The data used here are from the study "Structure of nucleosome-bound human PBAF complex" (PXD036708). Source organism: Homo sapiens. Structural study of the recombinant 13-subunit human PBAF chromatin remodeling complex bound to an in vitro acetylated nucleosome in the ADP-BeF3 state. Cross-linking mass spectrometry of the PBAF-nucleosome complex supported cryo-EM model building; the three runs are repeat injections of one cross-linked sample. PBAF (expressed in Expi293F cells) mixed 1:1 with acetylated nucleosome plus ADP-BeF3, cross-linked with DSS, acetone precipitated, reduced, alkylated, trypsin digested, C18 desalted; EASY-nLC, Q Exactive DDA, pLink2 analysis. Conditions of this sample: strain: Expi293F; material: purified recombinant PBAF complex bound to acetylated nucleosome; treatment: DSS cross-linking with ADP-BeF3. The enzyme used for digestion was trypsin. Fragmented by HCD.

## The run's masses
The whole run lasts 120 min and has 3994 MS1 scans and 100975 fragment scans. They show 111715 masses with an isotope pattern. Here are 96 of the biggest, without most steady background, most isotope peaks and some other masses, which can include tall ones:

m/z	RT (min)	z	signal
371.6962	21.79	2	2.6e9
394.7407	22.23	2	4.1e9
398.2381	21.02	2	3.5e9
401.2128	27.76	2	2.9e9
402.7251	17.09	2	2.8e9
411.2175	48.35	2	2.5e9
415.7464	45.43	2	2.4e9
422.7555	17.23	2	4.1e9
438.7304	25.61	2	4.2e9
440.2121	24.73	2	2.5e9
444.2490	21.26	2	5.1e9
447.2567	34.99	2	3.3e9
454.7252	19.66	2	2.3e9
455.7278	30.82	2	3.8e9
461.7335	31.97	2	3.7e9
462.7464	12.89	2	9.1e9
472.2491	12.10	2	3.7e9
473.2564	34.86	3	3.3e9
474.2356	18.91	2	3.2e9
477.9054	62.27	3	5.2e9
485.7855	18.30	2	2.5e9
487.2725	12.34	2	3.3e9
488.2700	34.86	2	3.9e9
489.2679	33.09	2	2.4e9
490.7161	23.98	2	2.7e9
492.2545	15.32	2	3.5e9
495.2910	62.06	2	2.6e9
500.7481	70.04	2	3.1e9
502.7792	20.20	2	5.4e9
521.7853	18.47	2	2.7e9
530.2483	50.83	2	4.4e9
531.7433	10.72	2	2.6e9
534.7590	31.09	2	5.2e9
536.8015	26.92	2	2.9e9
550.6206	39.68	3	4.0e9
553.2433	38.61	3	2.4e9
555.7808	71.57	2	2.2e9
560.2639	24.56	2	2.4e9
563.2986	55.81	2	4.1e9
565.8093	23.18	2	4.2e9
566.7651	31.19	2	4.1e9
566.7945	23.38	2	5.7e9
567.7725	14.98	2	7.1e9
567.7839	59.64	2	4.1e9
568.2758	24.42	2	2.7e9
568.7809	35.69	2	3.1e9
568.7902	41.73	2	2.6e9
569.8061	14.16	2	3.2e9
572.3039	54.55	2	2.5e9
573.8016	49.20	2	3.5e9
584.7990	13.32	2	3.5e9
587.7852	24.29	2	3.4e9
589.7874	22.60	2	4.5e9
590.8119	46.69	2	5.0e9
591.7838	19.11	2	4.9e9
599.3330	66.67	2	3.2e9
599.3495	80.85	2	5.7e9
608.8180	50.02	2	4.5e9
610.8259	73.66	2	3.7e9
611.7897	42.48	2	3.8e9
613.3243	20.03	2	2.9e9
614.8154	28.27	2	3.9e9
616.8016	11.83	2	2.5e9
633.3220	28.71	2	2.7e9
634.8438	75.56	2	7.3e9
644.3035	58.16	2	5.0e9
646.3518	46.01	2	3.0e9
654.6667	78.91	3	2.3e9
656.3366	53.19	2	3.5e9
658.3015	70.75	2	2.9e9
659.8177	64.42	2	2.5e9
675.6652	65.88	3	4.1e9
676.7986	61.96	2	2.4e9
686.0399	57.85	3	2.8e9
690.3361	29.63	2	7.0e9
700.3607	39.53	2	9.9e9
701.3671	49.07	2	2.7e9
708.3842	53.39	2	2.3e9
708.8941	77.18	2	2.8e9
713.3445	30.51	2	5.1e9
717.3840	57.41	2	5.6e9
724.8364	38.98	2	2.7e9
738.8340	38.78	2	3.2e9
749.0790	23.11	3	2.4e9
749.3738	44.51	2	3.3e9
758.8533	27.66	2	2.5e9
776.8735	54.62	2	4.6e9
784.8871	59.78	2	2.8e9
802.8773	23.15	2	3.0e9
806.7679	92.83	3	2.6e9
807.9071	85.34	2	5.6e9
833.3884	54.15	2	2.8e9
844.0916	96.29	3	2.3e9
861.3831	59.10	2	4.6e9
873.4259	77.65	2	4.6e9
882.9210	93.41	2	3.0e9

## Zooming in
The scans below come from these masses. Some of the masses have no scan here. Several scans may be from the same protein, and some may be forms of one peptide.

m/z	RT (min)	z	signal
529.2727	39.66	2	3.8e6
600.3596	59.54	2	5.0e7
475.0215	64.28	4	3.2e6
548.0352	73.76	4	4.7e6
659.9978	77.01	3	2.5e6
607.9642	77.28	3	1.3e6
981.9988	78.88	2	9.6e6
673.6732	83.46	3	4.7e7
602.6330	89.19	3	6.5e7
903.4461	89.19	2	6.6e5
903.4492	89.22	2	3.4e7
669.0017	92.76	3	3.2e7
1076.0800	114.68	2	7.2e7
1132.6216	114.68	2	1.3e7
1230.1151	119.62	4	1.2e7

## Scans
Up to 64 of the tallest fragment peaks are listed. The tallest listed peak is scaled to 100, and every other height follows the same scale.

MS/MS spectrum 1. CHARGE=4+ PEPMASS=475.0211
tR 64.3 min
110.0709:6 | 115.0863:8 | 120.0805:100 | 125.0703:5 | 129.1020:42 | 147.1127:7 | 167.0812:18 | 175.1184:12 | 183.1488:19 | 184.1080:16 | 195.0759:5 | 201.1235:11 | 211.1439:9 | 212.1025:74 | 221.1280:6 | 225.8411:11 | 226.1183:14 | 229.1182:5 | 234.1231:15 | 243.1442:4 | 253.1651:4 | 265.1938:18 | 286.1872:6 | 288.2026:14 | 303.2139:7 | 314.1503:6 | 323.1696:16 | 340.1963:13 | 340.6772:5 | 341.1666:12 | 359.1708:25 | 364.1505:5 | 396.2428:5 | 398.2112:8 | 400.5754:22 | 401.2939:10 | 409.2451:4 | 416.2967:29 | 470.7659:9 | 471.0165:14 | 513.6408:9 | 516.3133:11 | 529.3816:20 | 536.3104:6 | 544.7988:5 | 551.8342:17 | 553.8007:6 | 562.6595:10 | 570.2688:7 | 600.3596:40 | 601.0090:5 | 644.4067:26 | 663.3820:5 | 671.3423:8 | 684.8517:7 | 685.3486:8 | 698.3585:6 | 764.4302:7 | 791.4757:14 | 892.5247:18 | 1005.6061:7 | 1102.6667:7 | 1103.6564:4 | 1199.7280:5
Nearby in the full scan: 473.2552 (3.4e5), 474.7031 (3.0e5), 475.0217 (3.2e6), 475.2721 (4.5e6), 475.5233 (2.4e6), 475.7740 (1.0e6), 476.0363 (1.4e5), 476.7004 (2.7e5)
Top hit: PNFPNKPPLTFDIIRK - firm
Ions assigned: 120.0805: F immonium; 212.1025: b2; 129.1020: y1-H2O; 600.3596: y10^2; 416.2967: y3; 644.4067: y5; 359.1708: b3; 400.5754: y10^3; 529.3816: y4; 183.1488: internal PL-CO; 265.1938: y4^2; 892.5247: y7; 551.8342: y9^2; 184.1080: a2; 791.4757: y6; 471.0165: precursor-NH3^4+i; 340.1963: internal PNK; 201.1235: internal DI-CO; 562.6595: y14^3; 513.6408: y13^3; 211.1439: internal PL; 470.7659: precursor-NH3^4; 671.3423: internal PPLTFD; 398.2112: b7^2; 685.3486: b12^2+i; 684.8517: b12^2; 303.2139: y2; 570.2688: b5; 1102.6667: y9; 1005.6061: y8; 147.1127: y1; 286.1872: y2-NH3; 553.8007: b10^2; 698.3585: b6; 195.0759: b2-NH3; 1199.7280: y10; 364.1505: internal TFD; 396.2428: y6^2; 340.6772: b6-H2O^2; 544.7988: b10-H2O^2; 229.1182: internal DI; 409.2451: internal PPLT; 243.1442: internal NK

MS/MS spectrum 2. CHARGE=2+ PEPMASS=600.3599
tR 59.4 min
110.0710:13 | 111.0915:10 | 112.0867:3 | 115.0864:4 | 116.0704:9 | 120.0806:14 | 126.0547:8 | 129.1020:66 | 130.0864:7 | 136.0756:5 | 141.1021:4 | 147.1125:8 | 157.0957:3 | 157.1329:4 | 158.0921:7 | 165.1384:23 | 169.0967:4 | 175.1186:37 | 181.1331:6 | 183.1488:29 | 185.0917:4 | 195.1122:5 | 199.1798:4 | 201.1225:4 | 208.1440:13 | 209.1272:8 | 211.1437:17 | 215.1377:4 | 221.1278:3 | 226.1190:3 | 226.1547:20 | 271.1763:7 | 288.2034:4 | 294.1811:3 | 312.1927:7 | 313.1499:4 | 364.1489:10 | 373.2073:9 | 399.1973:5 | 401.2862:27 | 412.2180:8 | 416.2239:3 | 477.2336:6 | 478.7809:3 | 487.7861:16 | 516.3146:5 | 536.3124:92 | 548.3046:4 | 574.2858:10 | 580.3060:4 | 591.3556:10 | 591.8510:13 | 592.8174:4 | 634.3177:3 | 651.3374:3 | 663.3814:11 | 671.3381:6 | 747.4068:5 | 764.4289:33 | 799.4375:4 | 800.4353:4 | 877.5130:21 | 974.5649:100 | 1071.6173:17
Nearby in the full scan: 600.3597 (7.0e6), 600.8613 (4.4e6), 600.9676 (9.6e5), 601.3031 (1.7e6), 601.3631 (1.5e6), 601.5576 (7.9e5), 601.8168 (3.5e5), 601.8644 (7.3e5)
Top hit: KPPLTFDIIR - firm
Ions assigned: 974.5649: y8; 536.3124: y9^2; 175.1186: y1; 764.4289: y6; 183.1488: internal PL-CO; 401.2862: y3; 877.5130: y7; 226.1547: b2; 1071.6173: y9; 211.1437: internal PL; 487.7861: y8^2; 120.0806: F immonium; 591.8510: precursor-NH3^2; 208.1440: b2-H2O; 663.3814: y5; 591.3556: precursor-H2O^2; 574.2858: internal PLTFD; 364.1489: internal TFD; 209.1272: b2-NH3; 158.0921: y1-NH3; 312.1927: internal PLT; 271.1763: y2-NH3; 671.3381: internal PPLTFD; 477.2336: internal LTFD; 516.3146: y4; 195.1122: internal PP; 747.4068: y6-NH3; 800.4353: b7+i; 799.4375: b7; 215.1377: internal LT; 288.2034: y2; 478.7809: y8-H2O^2; 112.0867: R-NH3 immonium; 294.1811: internal PLT-H2O

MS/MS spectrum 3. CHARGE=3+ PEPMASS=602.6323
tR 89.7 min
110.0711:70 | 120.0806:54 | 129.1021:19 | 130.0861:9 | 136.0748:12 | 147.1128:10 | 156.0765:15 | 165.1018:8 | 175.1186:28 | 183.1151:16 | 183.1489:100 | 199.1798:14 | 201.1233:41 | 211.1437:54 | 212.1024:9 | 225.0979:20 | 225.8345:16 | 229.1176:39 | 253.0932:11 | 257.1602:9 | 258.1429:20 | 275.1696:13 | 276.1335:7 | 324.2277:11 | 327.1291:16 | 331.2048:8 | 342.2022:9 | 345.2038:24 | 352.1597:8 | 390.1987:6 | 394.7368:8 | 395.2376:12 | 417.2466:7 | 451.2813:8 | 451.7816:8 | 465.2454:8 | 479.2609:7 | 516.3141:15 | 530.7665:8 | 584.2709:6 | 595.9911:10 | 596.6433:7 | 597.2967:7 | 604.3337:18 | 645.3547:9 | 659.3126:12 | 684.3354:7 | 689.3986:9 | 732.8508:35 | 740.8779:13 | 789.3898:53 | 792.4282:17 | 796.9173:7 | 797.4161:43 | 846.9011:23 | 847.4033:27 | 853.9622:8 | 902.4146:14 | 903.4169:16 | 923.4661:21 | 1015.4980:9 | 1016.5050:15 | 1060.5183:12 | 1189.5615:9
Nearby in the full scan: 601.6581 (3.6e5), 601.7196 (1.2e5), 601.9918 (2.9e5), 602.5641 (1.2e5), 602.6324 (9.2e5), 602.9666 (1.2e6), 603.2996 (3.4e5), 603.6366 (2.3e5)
Top hit: LDLFQEHMFEVLER - firm
Ions assigned: 110.0711: H immonium; 120.0806: F immonium; 789.3898: y12^2; 201.1233: a2; 229.1176: b2; 732.8508: y11^2; 175.1186: y1; 847.4033: y13^2+i; 846.9011: y13^2; 923.4661: y7; 792.4282: y6; 516.3141: y4; 1060.5183: y8; 659.3126: y10^2; 1189.5615: y9; 645.3547: y5; 342.2022: b3; 530.7665: y8^2; 417.2466: y3

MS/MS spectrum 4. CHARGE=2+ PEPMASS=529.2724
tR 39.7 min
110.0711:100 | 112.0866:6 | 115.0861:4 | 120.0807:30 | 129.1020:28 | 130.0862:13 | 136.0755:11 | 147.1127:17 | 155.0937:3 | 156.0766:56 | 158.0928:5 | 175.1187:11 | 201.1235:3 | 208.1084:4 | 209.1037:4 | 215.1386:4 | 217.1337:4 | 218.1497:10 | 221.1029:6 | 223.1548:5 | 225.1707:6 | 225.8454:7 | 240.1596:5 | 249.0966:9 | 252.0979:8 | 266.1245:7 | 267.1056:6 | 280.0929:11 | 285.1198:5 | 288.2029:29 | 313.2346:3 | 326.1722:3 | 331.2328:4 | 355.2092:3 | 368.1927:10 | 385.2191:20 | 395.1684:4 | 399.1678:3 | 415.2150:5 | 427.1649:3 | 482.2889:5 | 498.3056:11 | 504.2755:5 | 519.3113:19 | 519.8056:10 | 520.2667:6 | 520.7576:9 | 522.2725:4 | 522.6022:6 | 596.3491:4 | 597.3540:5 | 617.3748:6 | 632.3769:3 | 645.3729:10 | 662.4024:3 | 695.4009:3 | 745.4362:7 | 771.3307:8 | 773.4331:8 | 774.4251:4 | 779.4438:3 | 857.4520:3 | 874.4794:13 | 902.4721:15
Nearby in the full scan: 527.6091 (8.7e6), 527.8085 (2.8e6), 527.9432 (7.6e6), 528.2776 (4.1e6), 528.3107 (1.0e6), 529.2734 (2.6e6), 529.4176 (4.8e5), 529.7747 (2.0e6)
Top hit: RLDLFQEH - firm
Ions assigned: 110.0711: H immonium; 156.0766: y1; 120.0807: F immonium; 385.2191: b3; 902.4721: b7; 874.4794: a7; 498.3056: b4; 645.3729: b5; 368.1927: b3-NH3; 520.7576: precursor-NH3^2; 773.4331: b6; 771.3307: y6-NH3; 745.4362: a6; 267.1056: y2-H2O; 520.2667: precursor-H2O^2; 617.3748: a5; 112.0866: R-NH3 immonium; 285.1198: y2; 395.1684: y3-H2O

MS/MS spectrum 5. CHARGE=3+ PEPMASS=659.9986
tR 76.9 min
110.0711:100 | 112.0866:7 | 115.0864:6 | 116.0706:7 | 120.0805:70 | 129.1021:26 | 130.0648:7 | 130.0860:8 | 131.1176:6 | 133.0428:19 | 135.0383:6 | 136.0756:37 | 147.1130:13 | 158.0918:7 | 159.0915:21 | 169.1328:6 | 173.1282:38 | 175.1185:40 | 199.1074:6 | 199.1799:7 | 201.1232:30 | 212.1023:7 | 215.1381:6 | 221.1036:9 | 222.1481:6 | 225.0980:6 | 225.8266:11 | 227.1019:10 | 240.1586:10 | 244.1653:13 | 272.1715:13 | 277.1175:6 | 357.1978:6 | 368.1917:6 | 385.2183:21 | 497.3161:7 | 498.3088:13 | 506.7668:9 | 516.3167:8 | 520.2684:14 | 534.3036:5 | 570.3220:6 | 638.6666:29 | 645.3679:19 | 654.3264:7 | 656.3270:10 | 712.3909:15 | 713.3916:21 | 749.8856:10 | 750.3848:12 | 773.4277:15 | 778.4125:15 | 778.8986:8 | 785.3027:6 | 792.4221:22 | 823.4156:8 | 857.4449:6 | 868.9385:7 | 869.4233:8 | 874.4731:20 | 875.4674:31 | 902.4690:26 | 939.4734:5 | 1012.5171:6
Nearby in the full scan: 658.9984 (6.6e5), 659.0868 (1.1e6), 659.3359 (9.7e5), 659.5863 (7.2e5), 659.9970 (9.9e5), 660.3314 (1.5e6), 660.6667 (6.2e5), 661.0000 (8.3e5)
Against scan 3, the neutral mass is about 172.10 Da heavier. Shared peaks include scan 3's y1, y4 and y6.
Top hit: RLDLFQEHM[+15.9949]FEVLER - firm
Ions assigned: 110.0711: H immonium; 120.0805: F immonium; 175.1185: y1; 638.6666: precursor-CH4SO^3; 902.4690: b7; 792.4221: y6; 385.2183: b3; 874.4731: a7; 645.3679: b5; 773.4277: b6; 520.2684: b8^2; 516.3167: y4; 654.3264: precursor-NH3^3; 112.0866: R-NH3 immonium; 158.0918: y1-NH3; 1012.5171: y8-CH4SO; 368.1917: b3-NH3

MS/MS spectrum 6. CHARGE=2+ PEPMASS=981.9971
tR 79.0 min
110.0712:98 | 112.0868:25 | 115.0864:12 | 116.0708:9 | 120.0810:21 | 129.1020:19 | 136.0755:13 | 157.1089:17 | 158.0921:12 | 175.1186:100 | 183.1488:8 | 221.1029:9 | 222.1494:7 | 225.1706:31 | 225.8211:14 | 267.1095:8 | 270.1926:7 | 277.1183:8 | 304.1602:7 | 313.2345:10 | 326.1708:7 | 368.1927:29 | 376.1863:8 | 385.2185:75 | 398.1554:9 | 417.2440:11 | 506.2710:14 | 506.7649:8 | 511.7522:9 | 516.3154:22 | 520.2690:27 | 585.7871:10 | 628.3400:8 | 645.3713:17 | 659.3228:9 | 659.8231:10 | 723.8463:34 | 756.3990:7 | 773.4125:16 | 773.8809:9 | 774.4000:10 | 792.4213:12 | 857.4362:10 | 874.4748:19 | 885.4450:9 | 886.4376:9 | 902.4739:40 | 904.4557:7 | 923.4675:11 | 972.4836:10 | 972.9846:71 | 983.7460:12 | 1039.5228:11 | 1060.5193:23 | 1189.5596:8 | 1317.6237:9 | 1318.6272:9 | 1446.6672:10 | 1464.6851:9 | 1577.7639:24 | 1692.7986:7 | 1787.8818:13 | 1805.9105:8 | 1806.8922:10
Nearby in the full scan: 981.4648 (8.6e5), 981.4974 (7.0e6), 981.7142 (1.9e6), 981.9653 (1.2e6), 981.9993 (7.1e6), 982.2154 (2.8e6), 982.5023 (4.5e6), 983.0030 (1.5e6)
Top hit: RLDLFQEHMFEVLER isolated at M+1 - firm
Ions assigned: 175.1186: y1; 110.0712: H immonium; 385.2185: b3; 972.9846: precursor-NH3^2; 902.4739: b7; 723.8463: b11^2; 368.1927: b3-NH3; 520.2690: b8^2; 112.0868: R-NH3 immonium; 1577.7639: y12; 1060.5193: y8; 516.3154: y4; 120.0810: F immonium; 874.4748: a7; 157.1089: y1-H2O; 645.3713: b5; 1787.8818: b14; 158.0921: y1-NH3; 792.4213: y6; 417.2440: y3; 923.4675: y7; 1039.5228: b8; 972.4836: precursor-H2O^2; 1446.6672: b11; 659.8231: b10^2+i; 774.4000: y6-H2O; 585.7871: b9^2; 1464.6851: y11; 1318.6272: b10+i; 885.4450: b7-NH3; 659.3228: b10^2; 511.7522: b8-NH3^2; 1317.6237: b10; 277.1183: internal FE; 267.1095: internal EH; 376.1863: internal DLF; 628.3400: b5-NH3; 1189.5596: y9; 1805.9105: y14; 270.1926: b2; 756.3990: b6-NH3; 1692.7986: y13; 304.1602: y2

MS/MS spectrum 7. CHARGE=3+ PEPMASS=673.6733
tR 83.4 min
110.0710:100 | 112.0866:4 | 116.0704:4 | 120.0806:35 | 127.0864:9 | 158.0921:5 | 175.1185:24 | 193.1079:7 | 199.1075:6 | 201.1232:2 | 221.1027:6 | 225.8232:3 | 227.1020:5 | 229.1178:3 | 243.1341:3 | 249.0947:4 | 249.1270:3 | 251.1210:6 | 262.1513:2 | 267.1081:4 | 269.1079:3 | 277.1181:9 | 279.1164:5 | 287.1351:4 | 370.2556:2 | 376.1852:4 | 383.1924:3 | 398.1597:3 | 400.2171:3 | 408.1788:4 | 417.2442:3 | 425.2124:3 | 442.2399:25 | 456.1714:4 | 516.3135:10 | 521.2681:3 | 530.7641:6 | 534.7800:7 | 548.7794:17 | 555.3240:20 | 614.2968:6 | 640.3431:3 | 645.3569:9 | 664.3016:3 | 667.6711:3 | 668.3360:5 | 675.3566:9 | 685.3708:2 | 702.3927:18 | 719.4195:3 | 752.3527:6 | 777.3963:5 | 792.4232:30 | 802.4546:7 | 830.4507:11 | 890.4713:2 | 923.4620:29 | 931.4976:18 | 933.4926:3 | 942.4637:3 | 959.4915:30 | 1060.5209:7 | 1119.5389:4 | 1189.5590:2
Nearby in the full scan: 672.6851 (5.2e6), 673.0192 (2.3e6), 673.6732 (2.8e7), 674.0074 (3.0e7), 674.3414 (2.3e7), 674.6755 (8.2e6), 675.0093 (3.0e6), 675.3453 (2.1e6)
Relative to scan 5, this peptide measures about 41.02 Da heavier. Recurring here: scan 5's y1, y4 and y6.
Top hit: [+57.0215]-RLDLFQEHMFEVLER - fair / RLD[+57.0215]LFQEHMFEVLER - speculative
Ions assigned (best match): 110.0710: H immonium; 120.0806: F immonium; 792.4232: y6; 959.4915: b7; 923.4620: y7; 442.2399: b3; 175.1185: y1; 555.3240: b4; 931.4976: a7; 702.3927: b5; 548.7794: b8^2; 830.4507: b6; 516.3135: y4; 645.3569: y5; 277.1181: internal FE; 1060.5209: y8; 802.4546: a6; 530.7641: y8^2; 614.2968: b9^2; 752.3527: b11^2; 251.1210: internal MF-CO; 158.0921: y1-NH3; 279.1164: internal MF; 112.0866: R-NH3 immonium; 287.1351: y2-NH3; 267.1081: internal EH; 376.1852: internal DLF; 417.2442: y3; 667.6711: precursor-H2O^3; 942.4637: b7-NH3; 229.1178: internal LD; 269.1079: internal HM; 400.2171: y3-NH3; 425.2124: b3-NH3; 243.1341: internal LE; 1189.5590: y9; 685.3708: b5-NH3; 201.1232: internal LD-CO

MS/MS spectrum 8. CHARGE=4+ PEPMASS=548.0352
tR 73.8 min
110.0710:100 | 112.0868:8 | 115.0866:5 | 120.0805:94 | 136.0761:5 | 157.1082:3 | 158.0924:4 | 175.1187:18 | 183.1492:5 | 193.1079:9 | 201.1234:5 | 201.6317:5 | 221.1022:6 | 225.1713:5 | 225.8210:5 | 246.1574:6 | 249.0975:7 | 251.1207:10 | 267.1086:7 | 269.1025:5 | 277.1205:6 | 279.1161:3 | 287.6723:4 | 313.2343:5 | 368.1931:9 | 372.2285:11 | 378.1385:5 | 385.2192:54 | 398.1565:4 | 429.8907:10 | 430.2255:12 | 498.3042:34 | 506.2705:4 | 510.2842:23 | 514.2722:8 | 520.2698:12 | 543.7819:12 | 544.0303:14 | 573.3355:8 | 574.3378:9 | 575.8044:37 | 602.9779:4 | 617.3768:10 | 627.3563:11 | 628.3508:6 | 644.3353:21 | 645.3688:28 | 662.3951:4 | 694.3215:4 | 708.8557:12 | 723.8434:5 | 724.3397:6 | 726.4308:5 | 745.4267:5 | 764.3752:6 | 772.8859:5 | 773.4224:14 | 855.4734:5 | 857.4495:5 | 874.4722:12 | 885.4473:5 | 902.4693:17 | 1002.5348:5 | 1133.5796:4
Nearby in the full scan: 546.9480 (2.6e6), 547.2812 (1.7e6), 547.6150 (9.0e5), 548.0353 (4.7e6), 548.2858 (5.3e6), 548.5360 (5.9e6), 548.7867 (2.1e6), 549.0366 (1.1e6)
Compared with scan 4, the neutral mass is about 1131.58 Da heavier. The peaks in common include scan 4's b3, b4, b5, b6 and b7.
Top hit: RLDLFQEHMFEVLERAR - firm
Ions assigned: 110.0710: H immonium; 120.0805: F immonium; 385.2192: b3; 575.8044: y9^2; 498.3042: b4; 645.3688: b5; 510.2842: y8^2; 644.3353: y10^2; 175.1187: y1; 902.4693: b7; 544.0303: precursor-NH3^4+i; 773.4224: b6; 543.7819: precursor-NH3^4; 708.8557: y11^2; 430.2255: y10^3+i; 874.4722: a7; 520.2698: b8^2; 372.2285: y6^2; 627.3563: b5-H2O; 251.1207: internal MF-CO; 617.3768: a5; 429.8907: y10^3; 368.1931: b3-NH3; 112.0868: R-NH3 immonium; 514.2722: y4-NH3; 249.0975: internal EH-H2O; 267.1086: internal EH; 764.3752: b12-H2O^2; 724.3397: b11^2+i; 628.3508: b5-NH3; 246.1574: y2; 726.4308: y6-NH3; 201.6317: y3^2; 885.4473: b7-NH3; 723.8434: b11^2; 1002.5348: y8-NH3; 772.8859: y12^2; 855.4734: y7-NH3; 1133.5796: y9-NH3; 158.0924: y1-NH3; 279.1161: internal MF; 157.1082: y1-H2O

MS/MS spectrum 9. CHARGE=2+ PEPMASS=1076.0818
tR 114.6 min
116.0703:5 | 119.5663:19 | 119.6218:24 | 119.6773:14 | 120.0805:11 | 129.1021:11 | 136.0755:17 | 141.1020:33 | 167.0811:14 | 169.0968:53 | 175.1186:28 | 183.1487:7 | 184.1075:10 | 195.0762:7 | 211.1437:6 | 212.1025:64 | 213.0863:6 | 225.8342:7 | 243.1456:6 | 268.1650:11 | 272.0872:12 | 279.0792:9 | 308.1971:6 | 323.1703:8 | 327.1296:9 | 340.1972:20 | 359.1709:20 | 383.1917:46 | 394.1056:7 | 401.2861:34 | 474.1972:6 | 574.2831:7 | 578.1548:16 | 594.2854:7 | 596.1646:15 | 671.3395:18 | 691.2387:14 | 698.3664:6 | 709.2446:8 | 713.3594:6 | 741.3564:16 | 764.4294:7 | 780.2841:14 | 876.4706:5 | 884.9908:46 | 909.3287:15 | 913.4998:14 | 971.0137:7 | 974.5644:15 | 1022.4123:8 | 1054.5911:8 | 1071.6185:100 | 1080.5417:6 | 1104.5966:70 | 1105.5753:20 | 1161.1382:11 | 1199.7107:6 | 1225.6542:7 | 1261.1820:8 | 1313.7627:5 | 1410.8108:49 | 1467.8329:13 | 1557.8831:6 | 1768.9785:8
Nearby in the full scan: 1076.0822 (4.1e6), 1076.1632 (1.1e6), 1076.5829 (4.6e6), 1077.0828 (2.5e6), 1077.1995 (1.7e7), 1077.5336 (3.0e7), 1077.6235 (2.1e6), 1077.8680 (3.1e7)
Compared with scan 2, the neutral mass is about 951.44 Da heavier. Recurring here: that scan's y1, y3, y6, y8 and y9.
Top hit: PAVDPNFPNKPPLTFDIIR - firm
Ions assigned: 1071.6185: y9; 212.1025: internal PN; 169.0968: b2; 1410.8108: y12; 884.9908: y15^2; 383.1917: b4; 401.2861: y3; 141.1020: a2; 175.1186: y1; 340.1972: internal PNK; 359.1709: internal PNF; 671.3395: internal PPLTFD; 741.3564: b7; 974.5644: y8; 268.1650: b3; 120.0805: F immonium; 184.1075: internal PN-CO; 327.1296: internal DPN; 1054.5911: y9-NH3; 1768.9785: y15; 594.2854: b6; 574.2831: internal PLTFD; 764.4294: y6; 183.1487: internal PL-CO; 1199.7107: y10; 213.0863: internal DP; 713.3594: a7; 211.1437: internal PL; 243.1456: internal NK; 1080.5417: b10; 1557.8831: y13; 474.1972: internal DPNF; 308.1971: internal PPL; 1313.7627: y11; 876.4706: y15-NH3^2

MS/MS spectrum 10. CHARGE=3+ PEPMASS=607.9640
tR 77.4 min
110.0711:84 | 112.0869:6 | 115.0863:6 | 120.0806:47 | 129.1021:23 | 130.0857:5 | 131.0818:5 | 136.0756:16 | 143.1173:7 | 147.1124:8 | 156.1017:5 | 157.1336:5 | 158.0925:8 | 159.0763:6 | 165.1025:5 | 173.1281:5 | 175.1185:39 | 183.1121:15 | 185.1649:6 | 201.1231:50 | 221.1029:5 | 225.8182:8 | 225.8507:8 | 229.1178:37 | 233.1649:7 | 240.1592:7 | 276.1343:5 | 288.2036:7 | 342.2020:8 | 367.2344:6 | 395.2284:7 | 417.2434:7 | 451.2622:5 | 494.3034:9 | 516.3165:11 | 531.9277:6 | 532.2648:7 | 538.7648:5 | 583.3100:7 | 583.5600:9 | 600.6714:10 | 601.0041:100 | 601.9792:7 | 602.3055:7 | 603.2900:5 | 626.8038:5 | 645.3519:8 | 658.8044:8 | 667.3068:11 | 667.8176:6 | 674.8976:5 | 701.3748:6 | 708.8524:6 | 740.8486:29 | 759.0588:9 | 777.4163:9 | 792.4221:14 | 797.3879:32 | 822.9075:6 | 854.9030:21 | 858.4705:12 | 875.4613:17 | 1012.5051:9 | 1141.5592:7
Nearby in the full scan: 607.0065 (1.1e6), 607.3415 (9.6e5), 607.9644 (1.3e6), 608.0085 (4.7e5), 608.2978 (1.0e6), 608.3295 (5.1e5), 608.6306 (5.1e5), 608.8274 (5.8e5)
Against scan 3, this peptide measures about 16.00 Da heavier. Shared peaks include that scan's b2, b3, y1, y3, y4, y5 and y6. Shifted by that mass, divided by the ion's charge: that scan's y8^2 to 538.7648, y10^2 to 667.3068, y11^2 to 740.8486, y12^2 to 797.3879, y13^2 to 854.9030.
Top hit: LDLFQEHM[+15.9949]FEVLER - firm
Ions assigned: 110.0711: H immonium; 201.1231: a2; 120.0806: F immonium; 175.1185: y1; 229.1178: b2; 797.3879: y12^2; 740.8486: y11^2; 854.9030: y13^2; 875.4613: y7-CH4SO; 792.4221: y6; 667.3068: y10^2; 516.3165: y4; 658.8044: y10-NH3^2; 342.2020: b3; 645.3519: y5; 158.0925: y1-NH3; 532.2648: y12^3+i; 1141.5592: y9-CH4SO; 417.2434: y3; 708.8524: y11-CH4SO^2; 822.9075: y13-CH4SO^2; 531.9277: y12^3; 112.0869: R-NH3 immonium; 276.1343: internal FQ; 538.7648: y8^2; 603.2900: y9^2

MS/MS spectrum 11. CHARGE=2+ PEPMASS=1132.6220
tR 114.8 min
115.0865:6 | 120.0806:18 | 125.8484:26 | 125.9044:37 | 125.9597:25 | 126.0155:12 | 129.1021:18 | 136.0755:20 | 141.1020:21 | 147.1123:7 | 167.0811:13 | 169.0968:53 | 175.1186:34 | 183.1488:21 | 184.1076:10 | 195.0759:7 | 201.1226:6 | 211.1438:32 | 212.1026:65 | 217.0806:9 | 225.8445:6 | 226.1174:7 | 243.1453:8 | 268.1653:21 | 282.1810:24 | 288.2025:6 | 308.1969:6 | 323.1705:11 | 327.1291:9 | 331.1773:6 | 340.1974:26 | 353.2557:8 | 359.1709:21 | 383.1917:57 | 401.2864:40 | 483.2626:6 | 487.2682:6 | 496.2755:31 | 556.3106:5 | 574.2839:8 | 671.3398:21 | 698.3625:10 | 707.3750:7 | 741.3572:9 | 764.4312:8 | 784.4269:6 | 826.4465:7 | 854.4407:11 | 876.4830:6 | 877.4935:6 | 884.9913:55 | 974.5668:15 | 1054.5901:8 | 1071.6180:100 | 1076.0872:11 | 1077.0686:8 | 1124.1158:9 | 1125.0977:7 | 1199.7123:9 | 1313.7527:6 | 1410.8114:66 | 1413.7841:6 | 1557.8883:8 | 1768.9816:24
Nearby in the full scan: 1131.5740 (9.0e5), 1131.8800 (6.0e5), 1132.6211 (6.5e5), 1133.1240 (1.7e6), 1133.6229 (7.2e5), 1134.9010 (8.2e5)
Compared with scan 9, this peptide measures about 113.08 Da heavier. The two peak together, so the shorter may have broken off the longer in the ion source. The peaks in common include scan 9's y8, y9, y10, y11, y12, y13, y15 and y15^2. Shifted by that mass: that scan's b2 to 282.1810 (b3 here), b4 to 496.2755 (b5 here), b6 to 707.3750 (b7 here), b7 to 854.4407 (b8 here).
Top hit: IPAVDPNFPNKPPLTFDIIR - firm
Ions assigned: 1071.6180: y9; 1410.8114: y12; 212.1026: internal PN; 383.1917: internal PAVD; 884.9913: y15^2; 169.0968: internal PA; 401.2864: y3; 175.1186: y1; 211.1438: b2; 496.2755: b5; 340.1974: internal PNK; 1768.9816: y15; 282.1810: b3; 141.1020: internal PA-CO; 359.1709: internal PNF; 183.1488: a2; 268.1653: internal PAV; 671.3398: internal PPLTFD; 120.0806: F immonium; 974.5668: y8; 854.4407: b8; 1076.0872: y19^2; 184.1076: internal PN-CO; 698.3625: internal PNFPNK; 1124.1158: precursor-NH3^2; 1199.7123: y10; 327.1291: internal DPN; 1054.5901: y9-NH3; 243.1453: internal NK; 1557.8883: y13; 764.4312: y6; 574.2839: internal PLTFD; 826.4465: a8; 707.3750: b7; 308.1969: internal PPL; 487.2682: internal FPNK; 1313.7527: y11; 288.2025: y2; 876.4830: y15-NH3^2; 556.3106: internal PPLTF

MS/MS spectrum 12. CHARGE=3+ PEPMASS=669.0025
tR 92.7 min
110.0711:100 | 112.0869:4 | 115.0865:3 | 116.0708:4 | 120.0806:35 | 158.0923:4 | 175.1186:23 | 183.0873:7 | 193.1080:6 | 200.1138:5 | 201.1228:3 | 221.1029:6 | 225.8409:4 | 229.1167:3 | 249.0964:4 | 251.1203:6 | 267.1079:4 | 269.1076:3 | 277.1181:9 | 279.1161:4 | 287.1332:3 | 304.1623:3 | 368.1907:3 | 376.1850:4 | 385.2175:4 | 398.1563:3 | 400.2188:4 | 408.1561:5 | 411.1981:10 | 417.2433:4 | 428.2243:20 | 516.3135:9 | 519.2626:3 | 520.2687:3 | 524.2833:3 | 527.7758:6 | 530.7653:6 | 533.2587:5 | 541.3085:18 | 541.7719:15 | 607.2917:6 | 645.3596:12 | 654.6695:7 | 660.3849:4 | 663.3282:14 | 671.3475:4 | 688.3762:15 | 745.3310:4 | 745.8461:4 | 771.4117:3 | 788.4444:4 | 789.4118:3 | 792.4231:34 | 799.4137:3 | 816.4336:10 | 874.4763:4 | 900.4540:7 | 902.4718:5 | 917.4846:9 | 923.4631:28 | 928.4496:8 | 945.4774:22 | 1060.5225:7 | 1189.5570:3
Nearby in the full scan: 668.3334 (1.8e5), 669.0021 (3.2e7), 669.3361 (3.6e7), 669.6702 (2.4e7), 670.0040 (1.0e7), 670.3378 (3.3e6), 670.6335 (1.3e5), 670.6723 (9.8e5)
Relative to scan 5, this peptide measures about 27.01 Da heavier. Shared peaks include that scan's y1, y4 and y6.
Top hit: [+43.0058]-RLDLFQEHMFEVLER - good
Ions assigned: 110.0711: H immonium; 120.0806: F immonium; 792.4231: y6; 923.4631: y7; 175.1186: y1; 945.4774: b7; 428.2243: b3; 541.3085: b4; 541.7719: b8^2; 688.3762: b5; 663.3282: precursor-NH3^3; 645.3596: y5; 411.1981: b3-NH3; 816.4336: b6; 917.4846: a7; 277.1181: internal FE; 516.3135: y4; 928.4496: b7-NH3; 1060.5225: y8; 530.7653: y8^2; 251.1203: internal MF-CO; 607.2917: b9^2; 408.1561: internal MFE; 200.1138: b1; 533.2587: b8-NH3^2; 376.1850: internal DLF; 267.1079: internal EH; 279.1161: internal MF; 417.2433: y3; 158.0923: y1-NH3; 660.3849: a5; 671.3475: b5-NH3; 788.4444: a6; 400.2188: y3-NH3; 112.0869: R-NH3 immonium; 249.0964: internal EH-H2O; 799.4137: b6-NH3; 1189.5570: y9; 287.1332: y2-NH3; 524.2833: b4-NH3; 201.1228: internal LD-CO; 269.1076: internal HM; 229.1167: internal LD; 304.1623: y2

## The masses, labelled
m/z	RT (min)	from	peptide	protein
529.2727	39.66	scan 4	RLDLFQEH	PBRM1
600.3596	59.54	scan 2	KPPLTFDIIR	PBRM1
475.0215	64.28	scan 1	PNFPNKPPLTFDIIRK	PBRM1
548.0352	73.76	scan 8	RLDLFQEHMFEVLERAR	PBRM1
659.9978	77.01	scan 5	RLDLFQEHM[+15.9949]FEVLER	PBRM1
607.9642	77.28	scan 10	LDLFQEHM[+15.9949]FEVLER	PBRM1
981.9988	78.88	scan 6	RLDLFQEHMFEVLER isolated at M+1	PBRM1
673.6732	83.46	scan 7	[+57.0215]-RLDLFQEHMFEVLER (uncertain)	PBRM1, if the peptide is right
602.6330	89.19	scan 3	LDLFQEHMFEVLER	PBRM1
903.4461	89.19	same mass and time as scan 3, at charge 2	LDLFQEHMFEVLER	PBRM1
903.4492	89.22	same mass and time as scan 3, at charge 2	LDLFQEHMFEVLER	PBRM1
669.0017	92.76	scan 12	[+43.0058]-RLDLFQEHMFEVLER	PBRM1
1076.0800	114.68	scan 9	PAVDPNFPNKPPLTFDIIR	PBRM1
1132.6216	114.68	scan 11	IPAVDPNFPNKPPLTFDIIR	PBRM1
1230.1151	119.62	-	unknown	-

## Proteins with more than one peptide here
- Scans 1, 2, 3, 4, 5, 6, 8, 9, 10, 11 and 12: 8 peptides of Protein polybromo-1 (PBRM1, Q86U86). These scans cover residues 807-827 and 836-852 of its 1689 residues. Scan 7 may belong here too.